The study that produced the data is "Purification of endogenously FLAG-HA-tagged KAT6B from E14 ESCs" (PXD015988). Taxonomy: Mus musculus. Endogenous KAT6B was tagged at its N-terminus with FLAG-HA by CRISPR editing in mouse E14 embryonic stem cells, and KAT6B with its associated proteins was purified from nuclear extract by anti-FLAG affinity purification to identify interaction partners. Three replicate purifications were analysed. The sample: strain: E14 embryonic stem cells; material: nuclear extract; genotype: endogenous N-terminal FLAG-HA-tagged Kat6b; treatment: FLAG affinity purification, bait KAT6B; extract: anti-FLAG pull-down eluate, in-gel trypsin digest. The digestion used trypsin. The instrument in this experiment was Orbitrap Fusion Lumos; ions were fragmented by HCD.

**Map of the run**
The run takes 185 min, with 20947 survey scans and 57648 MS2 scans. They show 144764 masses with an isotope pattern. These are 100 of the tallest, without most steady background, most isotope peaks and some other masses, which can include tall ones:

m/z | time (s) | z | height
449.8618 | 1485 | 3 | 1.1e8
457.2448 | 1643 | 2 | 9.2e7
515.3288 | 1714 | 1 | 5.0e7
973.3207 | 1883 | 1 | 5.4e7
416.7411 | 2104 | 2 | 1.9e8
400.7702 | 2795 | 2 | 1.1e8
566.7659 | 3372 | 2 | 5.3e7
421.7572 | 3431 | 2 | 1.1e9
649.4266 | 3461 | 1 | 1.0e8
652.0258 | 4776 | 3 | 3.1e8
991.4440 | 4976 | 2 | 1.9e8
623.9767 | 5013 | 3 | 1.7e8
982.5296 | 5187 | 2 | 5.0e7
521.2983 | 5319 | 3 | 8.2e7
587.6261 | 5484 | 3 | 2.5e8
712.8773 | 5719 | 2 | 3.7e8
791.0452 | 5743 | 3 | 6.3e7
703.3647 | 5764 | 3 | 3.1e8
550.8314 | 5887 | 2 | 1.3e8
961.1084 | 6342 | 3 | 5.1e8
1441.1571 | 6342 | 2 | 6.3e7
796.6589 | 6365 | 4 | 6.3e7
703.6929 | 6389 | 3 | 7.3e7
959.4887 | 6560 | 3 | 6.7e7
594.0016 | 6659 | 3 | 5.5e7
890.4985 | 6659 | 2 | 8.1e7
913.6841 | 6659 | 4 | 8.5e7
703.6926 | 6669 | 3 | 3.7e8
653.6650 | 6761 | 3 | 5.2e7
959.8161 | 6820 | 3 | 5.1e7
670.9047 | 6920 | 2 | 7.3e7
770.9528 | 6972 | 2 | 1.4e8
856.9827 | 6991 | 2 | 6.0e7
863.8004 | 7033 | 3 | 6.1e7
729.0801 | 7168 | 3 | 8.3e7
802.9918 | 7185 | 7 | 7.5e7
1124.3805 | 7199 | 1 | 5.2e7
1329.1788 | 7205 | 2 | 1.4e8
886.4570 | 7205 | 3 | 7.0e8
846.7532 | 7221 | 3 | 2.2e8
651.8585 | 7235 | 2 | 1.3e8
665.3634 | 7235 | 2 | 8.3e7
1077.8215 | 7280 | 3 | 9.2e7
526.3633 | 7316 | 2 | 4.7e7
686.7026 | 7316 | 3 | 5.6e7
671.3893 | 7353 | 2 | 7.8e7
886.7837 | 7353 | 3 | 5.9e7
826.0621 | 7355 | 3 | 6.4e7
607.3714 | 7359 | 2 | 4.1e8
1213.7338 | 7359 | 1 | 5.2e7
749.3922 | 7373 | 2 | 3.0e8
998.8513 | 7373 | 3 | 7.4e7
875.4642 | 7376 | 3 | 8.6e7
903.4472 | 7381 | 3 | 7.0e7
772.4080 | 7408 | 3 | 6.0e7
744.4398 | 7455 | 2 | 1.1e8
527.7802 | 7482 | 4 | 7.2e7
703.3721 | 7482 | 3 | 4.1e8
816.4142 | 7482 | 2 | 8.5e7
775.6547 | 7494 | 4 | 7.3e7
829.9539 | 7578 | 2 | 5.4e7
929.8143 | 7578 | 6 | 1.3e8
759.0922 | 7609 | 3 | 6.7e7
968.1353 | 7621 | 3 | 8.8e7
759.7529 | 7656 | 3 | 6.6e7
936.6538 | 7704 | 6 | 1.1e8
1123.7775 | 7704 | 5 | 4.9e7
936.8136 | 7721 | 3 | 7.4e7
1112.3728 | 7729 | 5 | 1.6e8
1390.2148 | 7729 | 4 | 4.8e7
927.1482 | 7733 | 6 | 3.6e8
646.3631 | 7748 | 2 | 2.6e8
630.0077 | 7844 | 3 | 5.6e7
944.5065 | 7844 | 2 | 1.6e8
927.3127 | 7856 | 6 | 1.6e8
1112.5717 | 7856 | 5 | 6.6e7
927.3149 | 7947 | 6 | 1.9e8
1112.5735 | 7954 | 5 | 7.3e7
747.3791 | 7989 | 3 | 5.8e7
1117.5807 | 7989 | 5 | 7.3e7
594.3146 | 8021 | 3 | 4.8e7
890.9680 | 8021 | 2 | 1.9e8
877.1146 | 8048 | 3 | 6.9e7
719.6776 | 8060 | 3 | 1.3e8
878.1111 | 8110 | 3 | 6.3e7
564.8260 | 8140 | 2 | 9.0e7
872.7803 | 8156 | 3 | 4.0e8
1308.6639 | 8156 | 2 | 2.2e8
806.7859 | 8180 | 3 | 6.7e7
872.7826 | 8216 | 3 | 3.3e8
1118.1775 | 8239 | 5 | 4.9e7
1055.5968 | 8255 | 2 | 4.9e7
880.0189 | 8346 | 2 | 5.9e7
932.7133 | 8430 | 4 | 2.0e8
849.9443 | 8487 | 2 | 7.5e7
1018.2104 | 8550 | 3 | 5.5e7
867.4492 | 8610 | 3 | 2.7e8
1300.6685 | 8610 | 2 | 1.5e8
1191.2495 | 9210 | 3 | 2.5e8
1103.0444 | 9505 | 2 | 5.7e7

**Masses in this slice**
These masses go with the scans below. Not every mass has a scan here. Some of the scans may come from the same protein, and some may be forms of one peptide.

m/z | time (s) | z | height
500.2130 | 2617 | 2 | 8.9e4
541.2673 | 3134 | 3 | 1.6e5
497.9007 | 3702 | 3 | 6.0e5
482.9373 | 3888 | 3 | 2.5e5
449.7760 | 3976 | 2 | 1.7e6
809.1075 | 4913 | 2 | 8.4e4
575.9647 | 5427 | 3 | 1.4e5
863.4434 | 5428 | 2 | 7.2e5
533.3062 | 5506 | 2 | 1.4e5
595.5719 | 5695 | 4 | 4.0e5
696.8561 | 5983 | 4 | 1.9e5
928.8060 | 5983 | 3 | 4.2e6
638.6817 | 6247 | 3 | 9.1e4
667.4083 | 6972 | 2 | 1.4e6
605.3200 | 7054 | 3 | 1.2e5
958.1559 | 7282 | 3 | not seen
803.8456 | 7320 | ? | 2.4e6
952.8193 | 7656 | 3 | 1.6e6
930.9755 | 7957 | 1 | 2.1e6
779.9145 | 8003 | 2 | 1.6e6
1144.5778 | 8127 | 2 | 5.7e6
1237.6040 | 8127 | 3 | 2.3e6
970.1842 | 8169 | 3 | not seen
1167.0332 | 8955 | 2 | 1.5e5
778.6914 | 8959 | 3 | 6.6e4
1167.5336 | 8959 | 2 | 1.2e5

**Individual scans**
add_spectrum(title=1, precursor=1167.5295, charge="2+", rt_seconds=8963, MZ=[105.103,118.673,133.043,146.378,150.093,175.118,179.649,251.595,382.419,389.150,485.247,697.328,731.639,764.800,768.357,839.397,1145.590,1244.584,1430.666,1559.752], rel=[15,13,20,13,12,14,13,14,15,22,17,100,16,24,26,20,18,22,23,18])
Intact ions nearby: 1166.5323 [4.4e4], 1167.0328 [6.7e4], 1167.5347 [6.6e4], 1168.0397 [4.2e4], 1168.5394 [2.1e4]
Plausible peptides:
- DLC[Carbamidomethyl]VVDAEWLYEAAPDYFR at M+2 (prob. 90%)
Source protein: ATP-dependent RNA helicase DHX33 (Dhx33, Q80VY9)
Peaks accounted for: C(cam) immonium (133.043), y(1) (175.118), b(3) (389.150), y(3) (485.247), y(5) (697.328), y(6) (768.357), y(7) (839.397), y(10) (1244.584), y(11) (1430.666)

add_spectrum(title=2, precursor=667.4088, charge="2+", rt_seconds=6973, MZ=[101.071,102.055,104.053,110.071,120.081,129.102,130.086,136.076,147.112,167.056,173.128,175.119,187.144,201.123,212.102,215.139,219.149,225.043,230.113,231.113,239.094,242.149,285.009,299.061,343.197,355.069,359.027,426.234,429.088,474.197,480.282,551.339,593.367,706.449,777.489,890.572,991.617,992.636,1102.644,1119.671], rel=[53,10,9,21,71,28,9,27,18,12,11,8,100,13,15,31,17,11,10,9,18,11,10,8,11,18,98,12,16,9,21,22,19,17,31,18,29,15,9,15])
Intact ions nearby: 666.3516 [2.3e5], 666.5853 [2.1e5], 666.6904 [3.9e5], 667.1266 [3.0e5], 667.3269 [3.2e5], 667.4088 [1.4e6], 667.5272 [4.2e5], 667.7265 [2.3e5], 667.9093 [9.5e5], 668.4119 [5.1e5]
Plausible peptides:
- TLQTIALLGYLK (prob. 99%)
Source protein: SWI/SNF-related matrix-associated actin-dependent regulator of chromatin subfamily A member 1 (Smarca1, Q6PGB8)
Peaks accounted for: Q immonium (101.071), y(1)-H2O (129.102), y(1)-NH3 (130.086), Y immonium (136.076), y(1) (147.112), a(2) (187.144), internal QT-H2O (212.102), b(2) (215.139), internal QT (230.113), internal LQ (242.149), b(3) (343.197), b(4)-H2O (426.234), y(4) (480.282), y(10)-H2O 2+ (551.339), y(5) (593.367), y(6) (706.449), y(7) (777.489), y(8) (890.572), y(9) (991.617), y(10)-NH3 (1102.644), y(10) (1119.671)

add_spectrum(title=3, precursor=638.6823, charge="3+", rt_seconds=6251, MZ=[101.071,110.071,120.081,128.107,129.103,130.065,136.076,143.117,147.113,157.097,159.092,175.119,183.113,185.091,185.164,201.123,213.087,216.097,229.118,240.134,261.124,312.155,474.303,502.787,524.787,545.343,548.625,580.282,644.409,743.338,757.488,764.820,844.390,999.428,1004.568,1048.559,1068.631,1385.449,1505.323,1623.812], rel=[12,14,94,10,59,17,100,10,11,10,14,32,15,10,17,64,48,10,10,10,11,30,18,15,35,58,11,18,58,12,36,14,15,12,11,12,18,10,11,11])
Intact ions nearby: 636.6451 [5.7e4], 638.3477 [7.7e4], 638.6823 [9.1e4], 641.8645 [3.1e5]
Plausible peptides:
- GHSNIAYTPDVIVASVLR at M+2 (prob. 90%)
Source protein: Little elongation complex subunit 1 (Ice1, E9Q286)
Peaks accounted for: H immonium (110.071), Y immonium (136.076), y(1) (175.119), internal PDV (312.155), y(4) (474.303), y(5) (545.343), b(6) (580.282), y(6) (644.409), b(7) (743.338), y(7) (757.488), b(8) (844.390), y(10) (1068.631)

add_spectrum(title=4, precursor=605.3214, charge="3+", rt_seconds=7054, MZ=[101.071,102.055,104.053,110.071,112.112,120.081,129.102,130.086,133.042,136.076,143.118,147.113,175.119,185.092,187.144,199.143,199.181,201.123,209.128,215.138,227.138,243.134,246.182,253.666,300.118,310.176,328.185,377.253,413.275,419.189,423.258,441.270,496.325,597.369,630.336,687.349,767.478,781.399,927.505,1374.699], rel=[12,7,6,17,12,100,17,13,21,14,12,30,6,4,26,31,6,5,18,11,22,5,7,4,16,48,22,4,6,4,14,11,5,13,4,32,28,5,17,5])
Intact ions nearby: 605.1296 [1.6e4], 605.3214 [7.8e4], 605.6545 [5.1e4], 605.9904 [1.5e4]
Plausible peptides:
- [Delta:H(2)C(2)]-LSTLPSDFC[Carbamidomethyl]GLTHLVK (prob. 90%)
Source protein: Leucine-rich repeat-containing protein 59 (Lrrc59, Q922Q8)
Peaks accounted for: H immonium (110.071), a(1) (112.112), F immonium (120.081), y(1)-H2O (129.102), y(1)-NH3 (130.086), C(cam) immonium (133.042), y(1) (147.113), internal PS (185.092), internal TL-CO (187.144), a(2) (199.143), b(2)-H2O (209.128), internal TL (215.138), b(2) (227.138), y(2) (246.182), internal PSD (300.118), b(3)-H2O (310.176), b(3) (328.185), a(4) (413.275), b(4)-H2O (423.258), b(4) (441.270), y(4) (496.325), y(5) (597.369), y(12) 2+ (687.349), y(7) (767.478), y(8) (927.505)

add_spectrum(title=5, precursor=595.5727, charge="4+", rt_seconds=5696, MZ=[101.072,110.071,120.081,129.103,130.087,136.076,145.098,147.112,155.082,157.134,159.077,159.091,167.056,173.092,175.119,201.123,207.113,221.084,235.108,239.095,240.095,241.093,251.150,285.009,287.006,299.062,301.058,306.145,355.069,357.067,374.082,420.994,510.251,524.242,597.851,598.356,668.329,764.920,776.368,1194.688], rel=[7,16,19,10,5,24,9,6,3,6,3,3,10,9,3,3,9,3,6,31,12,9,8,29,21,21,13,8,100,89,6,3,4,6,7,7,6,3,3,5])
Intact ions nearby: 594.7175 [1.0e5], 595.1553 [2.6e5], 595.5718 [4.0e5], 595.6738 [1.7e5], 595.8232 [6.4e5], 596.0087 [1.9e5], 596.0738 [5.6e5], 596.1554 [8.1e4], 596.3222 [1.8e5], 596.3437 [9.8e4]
Plausible peptides: not identified

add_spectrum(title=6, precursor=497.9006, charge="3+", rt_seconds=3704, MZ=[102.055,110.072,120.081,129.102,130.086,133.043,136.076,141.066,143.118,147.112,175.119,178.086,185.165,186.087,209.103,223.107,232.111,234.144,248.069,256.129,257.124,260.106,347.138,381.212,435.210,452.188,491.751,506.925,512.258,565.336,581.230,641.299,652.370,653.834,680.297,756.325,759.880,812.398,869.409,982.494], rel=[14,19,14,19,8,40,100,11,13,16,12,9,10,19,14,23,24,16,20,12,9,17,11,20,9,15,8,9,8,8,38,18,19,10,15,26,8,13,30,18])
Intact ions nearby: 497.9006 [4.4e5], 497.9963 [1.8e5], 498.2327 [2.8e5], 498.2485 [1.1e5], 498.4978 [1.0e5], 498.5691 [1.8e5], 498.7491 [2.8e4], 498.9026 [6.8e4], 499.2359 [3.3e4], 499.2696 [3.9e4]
Plausible peptides:
- YSC[Carbamidomethyl]VILDEAHER (prob. 98%)
Source protein: ATP-dependent RNA helicase DHX33 (Dhx33, Q80VY9)
Peaks accounted for: E immonium (102.055), H immonium (110.072), C(cam) immonium (133.043), Y immonium (136.076), y(1) (175.119), a(2) (223.107), internal SC[Carbamidomethyl]V (347.138), y(7) 2+ (435.210), y(8) 2+ (491.751), y(4) (512.258), y(5) (641.299), y(6) (756.325), y(7) (869.409), y(8) (982.494)
Likely also present: AHDGAEVC[Carbamidomethyl]SAIFSK/3 at m/z 497.90, with y(1) (147.112), b(2) (209.103), y(2) (234.144), y(3) (381.212), b(5) (452.188), y(5) (565.336), b(6) (581.230), y(6) (652.370), b(7) (680.297), y(7) (812.398)

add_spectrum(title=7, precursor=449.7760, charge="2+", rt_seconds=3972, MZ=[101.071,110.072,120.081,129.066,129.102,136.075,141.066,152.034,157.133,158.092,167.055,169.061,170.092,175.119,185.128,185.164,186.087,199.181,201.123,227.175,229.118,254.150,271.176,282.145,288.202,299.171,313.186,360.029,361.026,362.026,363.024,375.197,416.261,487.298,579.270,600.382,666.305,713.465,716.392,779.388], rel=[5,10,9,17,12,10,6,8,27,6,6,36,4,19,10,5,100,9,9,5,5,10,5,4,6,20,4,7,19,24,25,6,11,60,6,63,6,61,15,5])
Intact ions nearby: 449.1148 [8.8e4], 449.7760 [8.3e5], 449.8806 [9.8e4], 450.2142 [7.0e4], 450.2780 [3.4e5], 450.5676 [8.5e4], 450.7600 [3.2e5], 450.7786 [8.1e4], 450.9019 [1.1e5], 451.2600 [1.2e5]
Plausible peptides:
- GQLLAQLR (prob. 99%)
Source protein: ATP-dependent RNA helicase DHX33 (Dhx33, Q80VY9)
Peaks accounted for: Q immonium (101.071), internal LA-CO (157.133), a(2) (158.092), b(2)-NH3 (169.061), y(1) (175.119), internal LA (185.128), b(2) (186.087), internal LL-CO (199.181), internal LL (227.175), a(3) (271.176), b(3)-NH3 (282.145), y(2) (288.202), b(3) (299.171), internal LAQ (313.186), y(3) (416.261), y(4) (487.298), y(5) (600.382), y(6) (713.465)

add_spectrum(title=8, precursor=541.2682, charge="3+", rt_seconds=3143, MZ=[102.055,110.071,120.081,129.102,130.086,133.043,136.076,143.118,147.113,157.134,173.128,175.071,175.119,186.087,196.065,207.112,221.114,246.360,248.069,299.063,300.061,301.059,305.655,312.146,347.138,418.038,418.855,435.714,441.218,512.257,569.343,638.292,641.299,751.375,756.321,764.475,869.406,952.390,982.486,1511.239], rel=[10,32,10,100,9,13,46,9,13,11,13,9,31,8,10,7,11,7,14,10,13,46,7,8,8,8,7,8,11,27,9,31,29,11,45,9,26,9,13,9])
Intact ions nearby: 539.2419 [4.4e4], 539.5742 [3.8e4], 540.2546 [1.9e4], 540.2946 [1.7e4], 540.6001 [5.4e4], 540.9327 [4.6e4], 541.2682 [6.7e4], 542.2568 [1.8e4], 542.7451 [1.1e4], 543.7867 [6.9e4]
Plausible peptides:
- KYSC[Carbamidomethyl]VILDEAHER at M+2 (prob. 99%)
Source protein: ATP-dependent RNA helicase DHX33 (Dhx33, Q80VY9)
Peaks accounted for: E immonium (102.055), H immonium (110.071), C(cam) immonium (133.043), Y immonium (136.076), y(1) (175.119), y(3) 2+ (221.114), internal SC[Carbamidomethyl] (248.069), y(5)-H2O 2+ (312.146), internal SC[Carbamidomethyl]V (347.138), y(3) (441.218), y(4) (512.257), b(5) (638.292), y(5) (641.299), b(6) (751.375), y(6) (756.321), y(7) (869.406), y(8) (982.486)

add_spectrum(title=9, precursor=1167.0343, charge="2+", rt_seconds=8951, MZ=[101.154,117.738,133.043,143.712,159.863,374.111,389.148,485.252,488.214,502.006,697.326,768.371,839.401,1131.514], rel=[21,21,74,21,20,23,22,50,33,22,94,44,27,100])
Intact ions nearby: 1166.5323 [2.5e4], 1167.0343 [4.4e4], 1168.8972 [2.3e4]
Plausible peptides:
- DLC[Carbamidomethyl]VVDAEWLYEAAPDYFR at M+1 (prob. 90%)
Source protein: ATP-dependent RNA helicase DHX33 (Dhx33, Q80VY9)
Peaks accounted for: C(cam) immonium (133.043), b(3) (389.148), y(3) (485.252), b(4) (488.214), y(5) (697.326), y(6) (768.371), y(7) (839.401), y(9) (1131.514)

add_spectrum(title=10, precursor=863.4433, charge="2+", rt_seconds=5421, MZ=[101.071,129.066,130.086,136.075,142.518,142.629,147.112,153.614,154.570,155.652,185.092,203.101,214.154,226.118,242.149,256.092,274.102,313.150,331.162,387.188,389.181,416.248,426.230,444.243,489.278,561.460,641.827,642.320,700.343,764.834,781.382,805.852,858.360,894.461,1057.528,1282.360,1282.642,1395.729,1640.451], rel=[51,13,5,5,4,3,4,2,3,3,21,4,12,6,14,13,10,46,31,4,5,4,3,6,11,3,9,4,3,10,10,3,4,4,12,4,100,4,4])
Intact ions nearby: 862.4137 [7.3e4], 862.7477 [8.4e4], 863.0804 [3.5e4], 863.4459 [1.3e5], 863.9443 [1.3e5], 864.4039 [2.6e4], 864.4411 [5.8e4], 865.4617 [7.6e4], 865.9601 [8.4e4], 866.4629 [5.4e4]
Plausible peptides:
- TTQIPQYLYEGGISR (prob. 99%)
Source protein: ATP-dependent RNA helicase DHX33 (Dhx33, Q80VY9)
Peaks accounted for: Q immonium (101.071), Y immonium (136.075), b(2)-H2O (185.092), b(2) (203.101), internal QI-CO (214.154), internal PQ (226.118), internal QI (242.149), b(3)-H2O (313.150), b(3) (331.162), internal PQY (389.181), a(4) (416.248), b(4)-H2O (426.230), b(4) (444.243), y(5) (489.278), y(11) 2+ (641.827), y(7) (781.382), y(8) (894.461), y(9) (1057.528), y(11) (1282.642), y(12) (1395.729)

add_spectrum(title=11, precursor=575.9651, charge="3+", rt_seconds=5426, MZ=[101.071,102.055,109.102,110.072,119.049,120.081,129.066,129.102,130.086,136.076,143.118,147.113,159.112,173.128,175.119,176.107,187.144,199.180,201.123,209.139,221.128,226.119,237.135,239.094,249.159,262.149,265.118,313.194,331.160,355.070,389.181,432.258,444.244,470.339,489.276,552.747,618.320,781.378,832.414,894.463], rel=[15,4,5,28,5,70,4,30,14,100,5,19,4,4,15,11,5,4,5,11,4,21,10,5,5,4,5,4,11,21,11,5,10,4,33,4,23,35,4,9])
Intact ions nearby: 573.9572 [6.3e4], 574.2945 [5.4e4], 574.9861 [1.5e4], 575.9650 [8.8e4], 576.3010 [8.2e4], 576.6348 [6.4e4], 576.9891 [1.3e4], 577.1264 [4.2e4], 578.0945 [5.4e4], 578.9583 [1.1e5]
The same neutral mass as scan 10, at another charge and at about the same time. The peaks in common include that scan's b(3), b(4), y(5), y(7) and y(8).
Plausible peptides:
- TTQIPQYLYEGGISR (prob. 99%)
Source protein: ATP-dependent RNA helicase DHX33 (Dhx33, Q80VY9)
Peaks accounted for: Q immonium (101.071), E immonium (102.055), Y immonium (136.076), internal IS-CO (173.128), y(1) (175.119), internal IS (201.123), internal PQ (226.119), y(2) (262.149), b(3) (331.160), internal PQY (389.181), y(4) (432.258), b(4) (444.244), y(5) (489.276), y(6) (618.320), y(7) (781.378), b(7) (832.414), y(8) (894.463)

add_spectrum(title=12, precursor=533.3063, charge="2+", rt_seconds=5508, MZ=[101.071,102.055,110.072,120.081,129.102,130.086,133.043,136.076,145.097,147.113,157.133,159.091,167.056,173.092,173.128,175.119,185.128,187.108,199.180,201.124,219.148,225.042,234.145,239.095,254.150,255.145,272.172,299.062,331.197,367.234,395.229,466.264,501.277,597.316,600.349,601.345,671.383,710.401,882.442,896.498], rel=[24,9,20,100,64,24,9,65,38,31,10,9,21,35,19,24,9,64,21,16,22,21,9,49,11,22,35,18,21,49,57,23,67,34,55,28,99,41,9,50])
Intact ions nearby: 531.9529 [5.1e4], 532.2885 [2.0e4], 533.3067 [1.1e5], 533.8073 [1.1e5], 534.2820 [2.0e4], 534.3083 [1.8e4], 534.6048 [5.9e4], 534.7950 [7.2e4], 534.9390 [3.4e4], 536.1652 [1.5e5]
Plausible peptides:
- [Gln->pyro-Glu]-QGIIAVTQPR (prob. 99%)
Source protein: ATP-dependent RNA helicase DHX33 (Dhx33, Q80VY9)
Peaks accounted for: Q immonium (101.071), y(1) (175.119), a(3) (254.150), y(2)-NH3 (255.145), y(2) (272.172), a(4) (367.234), b(4) (395.229), b(5) (466.264), y(4) (501.277), y(5) (600.349), y(6) (671.383)

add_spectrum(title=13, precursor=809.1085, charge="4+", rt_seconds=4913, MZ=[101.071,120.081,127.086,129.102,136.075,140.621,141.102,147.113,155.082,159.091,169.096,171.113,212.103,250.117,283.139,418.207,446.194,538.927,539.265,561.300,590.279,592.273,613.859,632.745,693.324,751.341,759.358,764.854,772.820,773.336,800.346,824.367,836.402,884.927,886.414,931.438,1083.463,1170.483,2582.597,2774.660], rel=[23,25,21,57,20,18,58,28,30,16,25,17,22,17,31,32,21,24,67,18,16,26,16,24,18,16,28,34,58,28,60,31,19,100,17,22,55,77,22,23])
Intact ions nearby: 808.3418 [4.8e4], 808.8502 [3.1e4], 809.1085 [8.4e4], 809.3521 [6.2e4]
Plausible peptides:
- C[Carbamidomethyl]C[Carbamidomethyl]NHPYLFDGAEPGPPYTTDEHIVGNSGK at M+1 (prob. 90%)
Source protein: SWI/SNF-related matrix-associated actin-dependent regulator of chromatin subfamily A member 1 (Smarca1, Q6PGB8)
Peaks accounted for: F immonium (120.081), y(1)-H2O (129.102), Y immonium (136.075), y(1) (147.113), y(15) 3+ (538.927), y(15) 3+ iso1 (539.265), y(6) (561.300), y(17) 3+ (590.279), b(10) 2+ (632.745), internal PYLFDG (693.324), y(14) 2+ (759.358), y(16) 2+ (836.402), y(17) 2+ (884.927)

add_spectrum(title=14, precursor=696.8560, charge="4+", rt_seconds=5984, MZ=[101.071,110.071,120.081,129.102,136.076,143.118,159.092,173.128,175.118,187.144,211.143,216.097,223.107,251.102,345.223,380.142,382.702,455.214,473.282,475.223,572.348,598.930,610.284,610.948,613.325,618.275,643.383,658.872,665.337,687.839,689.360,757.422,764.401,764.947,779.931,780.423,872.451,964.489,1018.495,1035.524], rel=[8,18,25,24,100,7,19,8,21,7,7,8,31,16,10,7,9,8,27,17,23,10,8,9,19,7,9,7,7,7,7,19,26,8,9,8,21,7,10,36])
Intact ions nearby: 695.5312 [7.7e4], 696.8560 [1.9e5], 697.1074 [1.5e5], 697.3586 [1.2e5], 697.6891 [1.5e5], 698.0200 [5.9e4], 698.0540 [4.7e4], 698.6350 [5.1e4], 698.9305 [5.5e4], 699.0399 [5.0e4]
Plausible peptides:
- VTGLHQQPLC[Carbamidomethyl]TSVNTIYDNAVQGLR (prob. 90%)
Source protein: Leucine-rich repeat-containing protein 59 (Lrrc59, Q922Q8)
Peaks accounted for: Q immonium (101.071), H immonium (110.071), Y immonium (136.076), a(2) (173.128), y(1) (175.118), internal PL (211.143), internal NT (216.097), y(3) (345.223), b(7) 2+ (382.702), y(4) (473.282), y(5) (572.348), y(6) (643.383), y(7) (757.422), b(7) (764.401), y(8) (872.451), y(9)-NH3 (1018.495), y(9) (1035.524)

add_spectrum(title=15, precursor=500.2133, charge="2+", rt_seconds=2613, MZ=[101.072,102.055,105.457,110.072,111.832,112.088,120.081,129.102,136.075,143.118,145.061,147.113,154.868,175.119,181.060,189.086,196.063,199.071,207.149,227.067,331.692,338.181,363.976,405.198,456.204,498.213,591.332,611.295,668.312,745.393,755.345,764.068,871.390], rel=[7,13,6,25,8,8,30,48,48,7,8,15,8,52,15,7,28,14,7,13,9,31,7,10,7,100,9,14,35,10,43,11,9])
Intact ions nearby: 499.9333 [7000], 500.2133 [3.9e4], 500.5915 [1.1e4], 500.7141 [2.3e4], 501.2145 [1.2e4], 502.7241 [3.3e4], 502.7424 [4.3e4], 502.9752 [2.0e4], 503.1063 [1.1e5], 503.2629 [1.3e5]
Plausible peptides:
- EDSGIC[Carbamidomethyl]YR (prob. 99%)
Source protein: ATP-dependent RNA helicase DHX33 (Dhx33, Q80VY9)
Peaks accounted for: a(1) (102.055), R-NH3 immonium (112.088), Y immonium (136.075), internal SG (145.061), y(1) (175.119), b(2)-H2O (227.067), y(2) (338.181), y(3) (498.213), y(4) (611.295), y(5) (668.312), y(6) (755.345)

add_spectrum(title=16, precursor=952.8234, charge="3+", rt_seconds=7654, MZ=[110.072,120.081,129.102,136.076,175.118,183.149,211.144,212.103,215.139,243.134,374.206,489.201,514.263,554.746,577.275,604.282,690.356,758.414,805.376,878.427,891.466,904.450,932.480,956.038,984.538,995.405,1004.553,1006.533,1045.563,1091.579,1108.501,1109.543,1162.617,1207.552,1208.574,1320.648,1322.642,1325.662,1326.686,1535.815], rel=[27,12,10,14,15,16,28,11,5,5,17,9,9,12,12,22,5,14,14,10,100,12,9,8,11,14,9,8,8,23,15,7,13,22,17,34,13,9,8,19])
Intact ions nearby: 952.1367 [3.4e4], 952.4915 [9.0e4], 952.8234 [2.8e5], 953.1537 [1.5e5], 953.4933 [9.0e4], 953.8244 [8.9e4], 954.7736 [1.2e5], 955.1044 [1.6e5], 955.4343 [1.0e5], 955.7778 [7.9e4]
Plausible peptides:
- HLPDGC[Carbamidomethyl]PSMLVLPLYASLPYSQQLR at M+1 (prob. 90%)
Source protein: ATP-dependent RNA helicase DHX33 (Dhx33, Q80VY9)
Peaks accounted for: H immonium (110.072), Y immonium (136.076), y(1) (175.118), internal LP-CO (183.149), internal LP (211.144), internal PLY (374.206), b(9)-H2O 2+ (489.201), b(10) 2+ (554.746), b(11) 2+ (604.282), y(7) (891.466), b(9) (995.405), y(8) (1004.553), y(9) (1091.579), b(10) (1108.501), y(10) (1162.617), b(11) (1207.552), b(12) (1320.648), y(13) (1535.815)

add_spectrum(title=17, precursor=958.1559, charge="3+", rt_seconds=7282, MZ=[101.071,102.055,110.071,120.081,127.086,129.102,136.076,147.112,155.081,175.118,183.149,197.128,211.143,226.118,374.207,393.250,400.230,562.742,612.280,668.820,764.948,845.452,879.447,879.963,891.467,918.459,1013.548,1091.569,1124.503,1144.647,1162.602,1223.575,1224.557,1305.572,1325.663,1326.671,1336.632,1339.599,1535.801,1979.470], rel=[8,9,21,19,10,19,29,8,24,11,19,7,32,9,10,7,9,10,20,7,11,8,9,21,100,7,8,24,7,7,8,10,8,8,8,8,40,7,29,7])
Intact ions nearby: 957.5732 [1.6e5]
Plausible peptides:
- HLPDGC[Carbamidomethyl]PSM[Oxidation]LVLPLYASLPYSQQLR at M+1 (prob. 90%)
Source protein: ATP-dependent RNA helicase DHX33 (Dhx33, Q80VY9)
Peaks accounted for: Q immonium (101.071), H immonium (110.071), Y immonium (136.076), y(1) (175.118), internal LP-CO (183.149), internal LP (211.143), internal PLY (374.207), b(10) 2+ (562.742), b(11) 2+ (612.280), b(12) 2+ (668.820), y(7) (891.467), y(9) (1091.569), b(10) (1124.503), y(10) (1162.602), b(11) (1223.575), y(11) (1325.663), y(11) iso1 (1326.671), b(12) (1336.632), y(13) (1535.801)

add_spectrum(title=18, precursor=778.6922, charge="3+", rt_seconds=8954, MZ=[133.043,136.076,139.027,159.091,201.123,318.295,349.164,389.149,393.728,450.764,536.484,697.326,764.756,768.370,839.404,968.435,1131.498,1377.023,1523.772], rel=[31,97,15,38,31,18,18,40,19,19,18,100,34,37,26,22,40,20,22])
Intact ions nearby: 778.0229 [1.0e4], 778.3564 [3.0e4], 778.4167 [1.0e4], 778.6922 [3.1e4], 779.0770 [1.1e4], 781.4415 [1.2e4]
Plausible peptides:
- DLC[Carbamidomethyl]VVDAEWLYEAAPDYFR at M+2 (prob. 90%)
Source protein: ATP-dependent RNA helicase DHX33 (Dhx33, Q80VY9)
Peaks accounted for: C(cam) immonium (133.043), Y immonium (136.076), W immonium (159.091), a(2) (201.123), y(5) 2+ (349.164), b(3) (389.149), y(5) (697.326), y(6) (768.370), y(7) (839.404), y(8) (968.435), y(9) (1131.498)

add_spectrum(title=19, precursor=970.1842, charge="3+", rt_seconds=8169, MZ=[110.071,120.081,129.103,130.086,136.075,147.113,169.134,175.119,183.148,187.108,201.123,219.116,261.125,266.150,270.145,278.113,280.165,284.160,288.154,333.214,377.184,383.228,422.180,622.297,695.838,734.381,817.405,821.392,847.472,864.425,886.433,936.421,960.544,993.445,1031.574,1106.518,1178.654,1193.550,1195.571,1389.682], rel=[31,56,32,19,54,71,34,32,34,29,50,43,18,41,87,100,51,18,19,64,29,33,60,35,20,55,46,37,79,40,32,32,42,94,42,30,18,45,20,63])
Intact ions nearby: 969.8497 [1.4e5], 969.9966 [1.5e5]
Plausible peptides:
- LSSLPAEQNSVLLSSNSFALLC[Carbamidomethyl]QLSVK at M+3 (prob. 85%)
Source protein: FAST kinase domain-containing protein 5, mitochondrial (Fastkd5, Q7TMV3)
Peaks accounted for: F immonium (120.081), y(1)-H2O (129.103), y(1)-NH3 (130.086), y(1) (147.113), b(2) (201.123), b(3)-H2O (270.145), b(3) (288.154), y(3) (333.214), b(4)-H2O (383.228), y(6) (734.381), y(7) (847.472), y(8) (960.544), y(9) (1031.574), y(10) (1178.654)

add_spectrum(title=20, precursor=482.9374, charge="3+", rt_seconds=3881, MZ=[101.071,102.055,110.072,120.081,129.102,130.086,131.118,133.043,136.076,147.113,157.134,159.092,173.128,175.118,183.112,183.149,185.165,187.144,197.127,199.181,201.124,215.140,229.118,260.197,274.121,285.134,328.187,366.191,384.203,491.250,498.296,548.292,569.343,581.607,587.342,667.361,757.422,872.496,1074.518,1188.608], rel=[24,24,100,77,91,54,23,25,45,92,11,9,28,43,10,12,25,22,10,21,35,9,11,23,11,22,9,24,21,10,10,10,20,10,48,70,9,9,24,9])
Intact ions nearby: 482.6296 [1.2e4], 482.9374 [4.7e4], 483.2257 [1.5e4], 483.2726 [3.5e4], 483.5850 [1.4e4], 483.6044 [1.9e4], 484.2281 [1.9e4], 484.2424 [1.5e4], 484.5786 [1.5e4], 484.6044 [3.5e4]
Plausible peptides:
- IC[Carbamidomethyl]TTLREEALIK (prob. 90%)
Source protein: Pentatricopeptide repeat-containing protein 2, mitochondrial (Ptcd2, Q8R3K3)
Peaks accounted for: E immonium (102.055), y(1)-H2O (129.102), y(1)-NH3 (130.086), C(cam) immonium (133.043), y(1) (147.113), y(3) 2+ (187.144), y(2) (260.197), b(2) (274.121), y(10) 2+ (587.342), y(11) 2+ (667.361), b(9) (1074.518)

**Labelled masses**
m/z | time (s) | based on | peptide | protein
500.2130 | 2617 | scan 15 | EDSGIC[Carbamidomethyl]YR | Dhx33
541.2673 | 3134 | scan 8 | KYSC[Carbamidomethyl]VILDEAHER at M+2 | Dhx33
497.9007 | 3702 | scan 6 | YSC[Carbamidomethyl]VILDEAHER | Dhx33
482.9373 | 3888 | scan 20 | IC[Carbamidomethyl]TTLREEALIK | Ptcd2
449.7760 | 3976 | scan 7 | GQLLAQLR | Dhx33
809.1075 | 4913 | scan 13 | C[Carbamidomethyl]C[Carbamidomethyl]NHPYLFDGAEPGPPYTTDEHIVGNSGK at M+1 | Smarca1
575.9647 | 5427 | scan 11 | TTQIPQYLYEGGISR | Dhx33
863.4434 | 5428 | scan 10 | TTQIPQYLYEGGISR | Dhx33
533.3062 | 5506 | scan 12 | [Gln->pyro-Glu]-QGIIAVTQPR | Dhx33
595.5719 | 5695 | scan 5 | no label | -
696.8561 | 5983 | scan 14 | VTGLHQQPLC[Carbamidomethyl]TSVNTIYDNAVQGLR | Lrrc59
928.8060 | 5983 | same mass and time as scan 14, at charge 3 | VTGLHQQPLC[Carbamidomethyl]TSVNTIYDNAVQGLR | Lrrc59
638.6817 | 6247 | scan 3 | GHSNIAYTPDVIVASVLR at M+2 | Ice1
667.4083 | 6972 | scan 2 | TLQTIALLGYLK | Smarca1
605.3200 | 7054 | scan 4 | [Delta:H(2)C(2)]-LSTLPSDFC[Carbamidomethyl]GLTHLVK | Lrrc59
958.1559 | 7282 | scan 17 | HLPDGC[Carbamidomethyl]PSM[Oxidation]LVLPLYASLPYSQQLR at M+1 | Dhx33
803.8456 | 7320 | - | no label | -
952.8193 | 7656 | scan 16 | HLPDGC[Carbamidomethyl]PSMLVLPLYASLPYSQQLR at M+1 | Dhx33
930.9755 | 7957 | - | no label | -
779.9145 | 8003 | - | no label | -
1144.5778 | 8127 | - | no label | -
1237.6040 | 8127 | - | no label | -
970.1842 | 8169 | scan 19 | LSSLPAEQNSVLLSSNSFALLC[Carbamidomethyl]QLSVK at M+3 | Fastkd5
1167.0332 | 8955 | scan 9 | DLC[Carbamidomethyl]VVDAEWLYEAAPDYFR at M+1 | Dhx33
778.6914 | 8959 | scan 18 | DLC[Carbamidomethyl]VVDAEWLYEAAPDYFR at M+2 | Dhx33
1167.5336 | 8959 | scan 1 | DLC[Carbamidomethyl]VVDAEWLYEAAPDYFR at M+2 | Dhx33

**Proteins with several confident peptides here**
- Scans 1, 6, 7, 8, 9, 10, 11, 12, 15, 16, 17 and 18: 8 peptides of ATP-dependent RNA helicase DHX33 (Dhx33, Q80VY9). These scans cover residues 72-79, 95-119, 178-190, 305-329, 400-407 and 672-690 of its 698 residues.
- Scans 2 and 13: 2 peptides of SWI/SNF-related matrix-associated actin-dependent regulator of chromatin subfamily A member 1 (Smarca1, Q6PGB8). These scans cover residues 219-230 and 463-491 of its 1046 residues.
- Scans 4 and 14: 2 peptides of Leucine-rich repeat-containing protein 59 (Lrrc59, Q922Q8). These scans cover residues 51-66 and 268-292 of its 307 residues.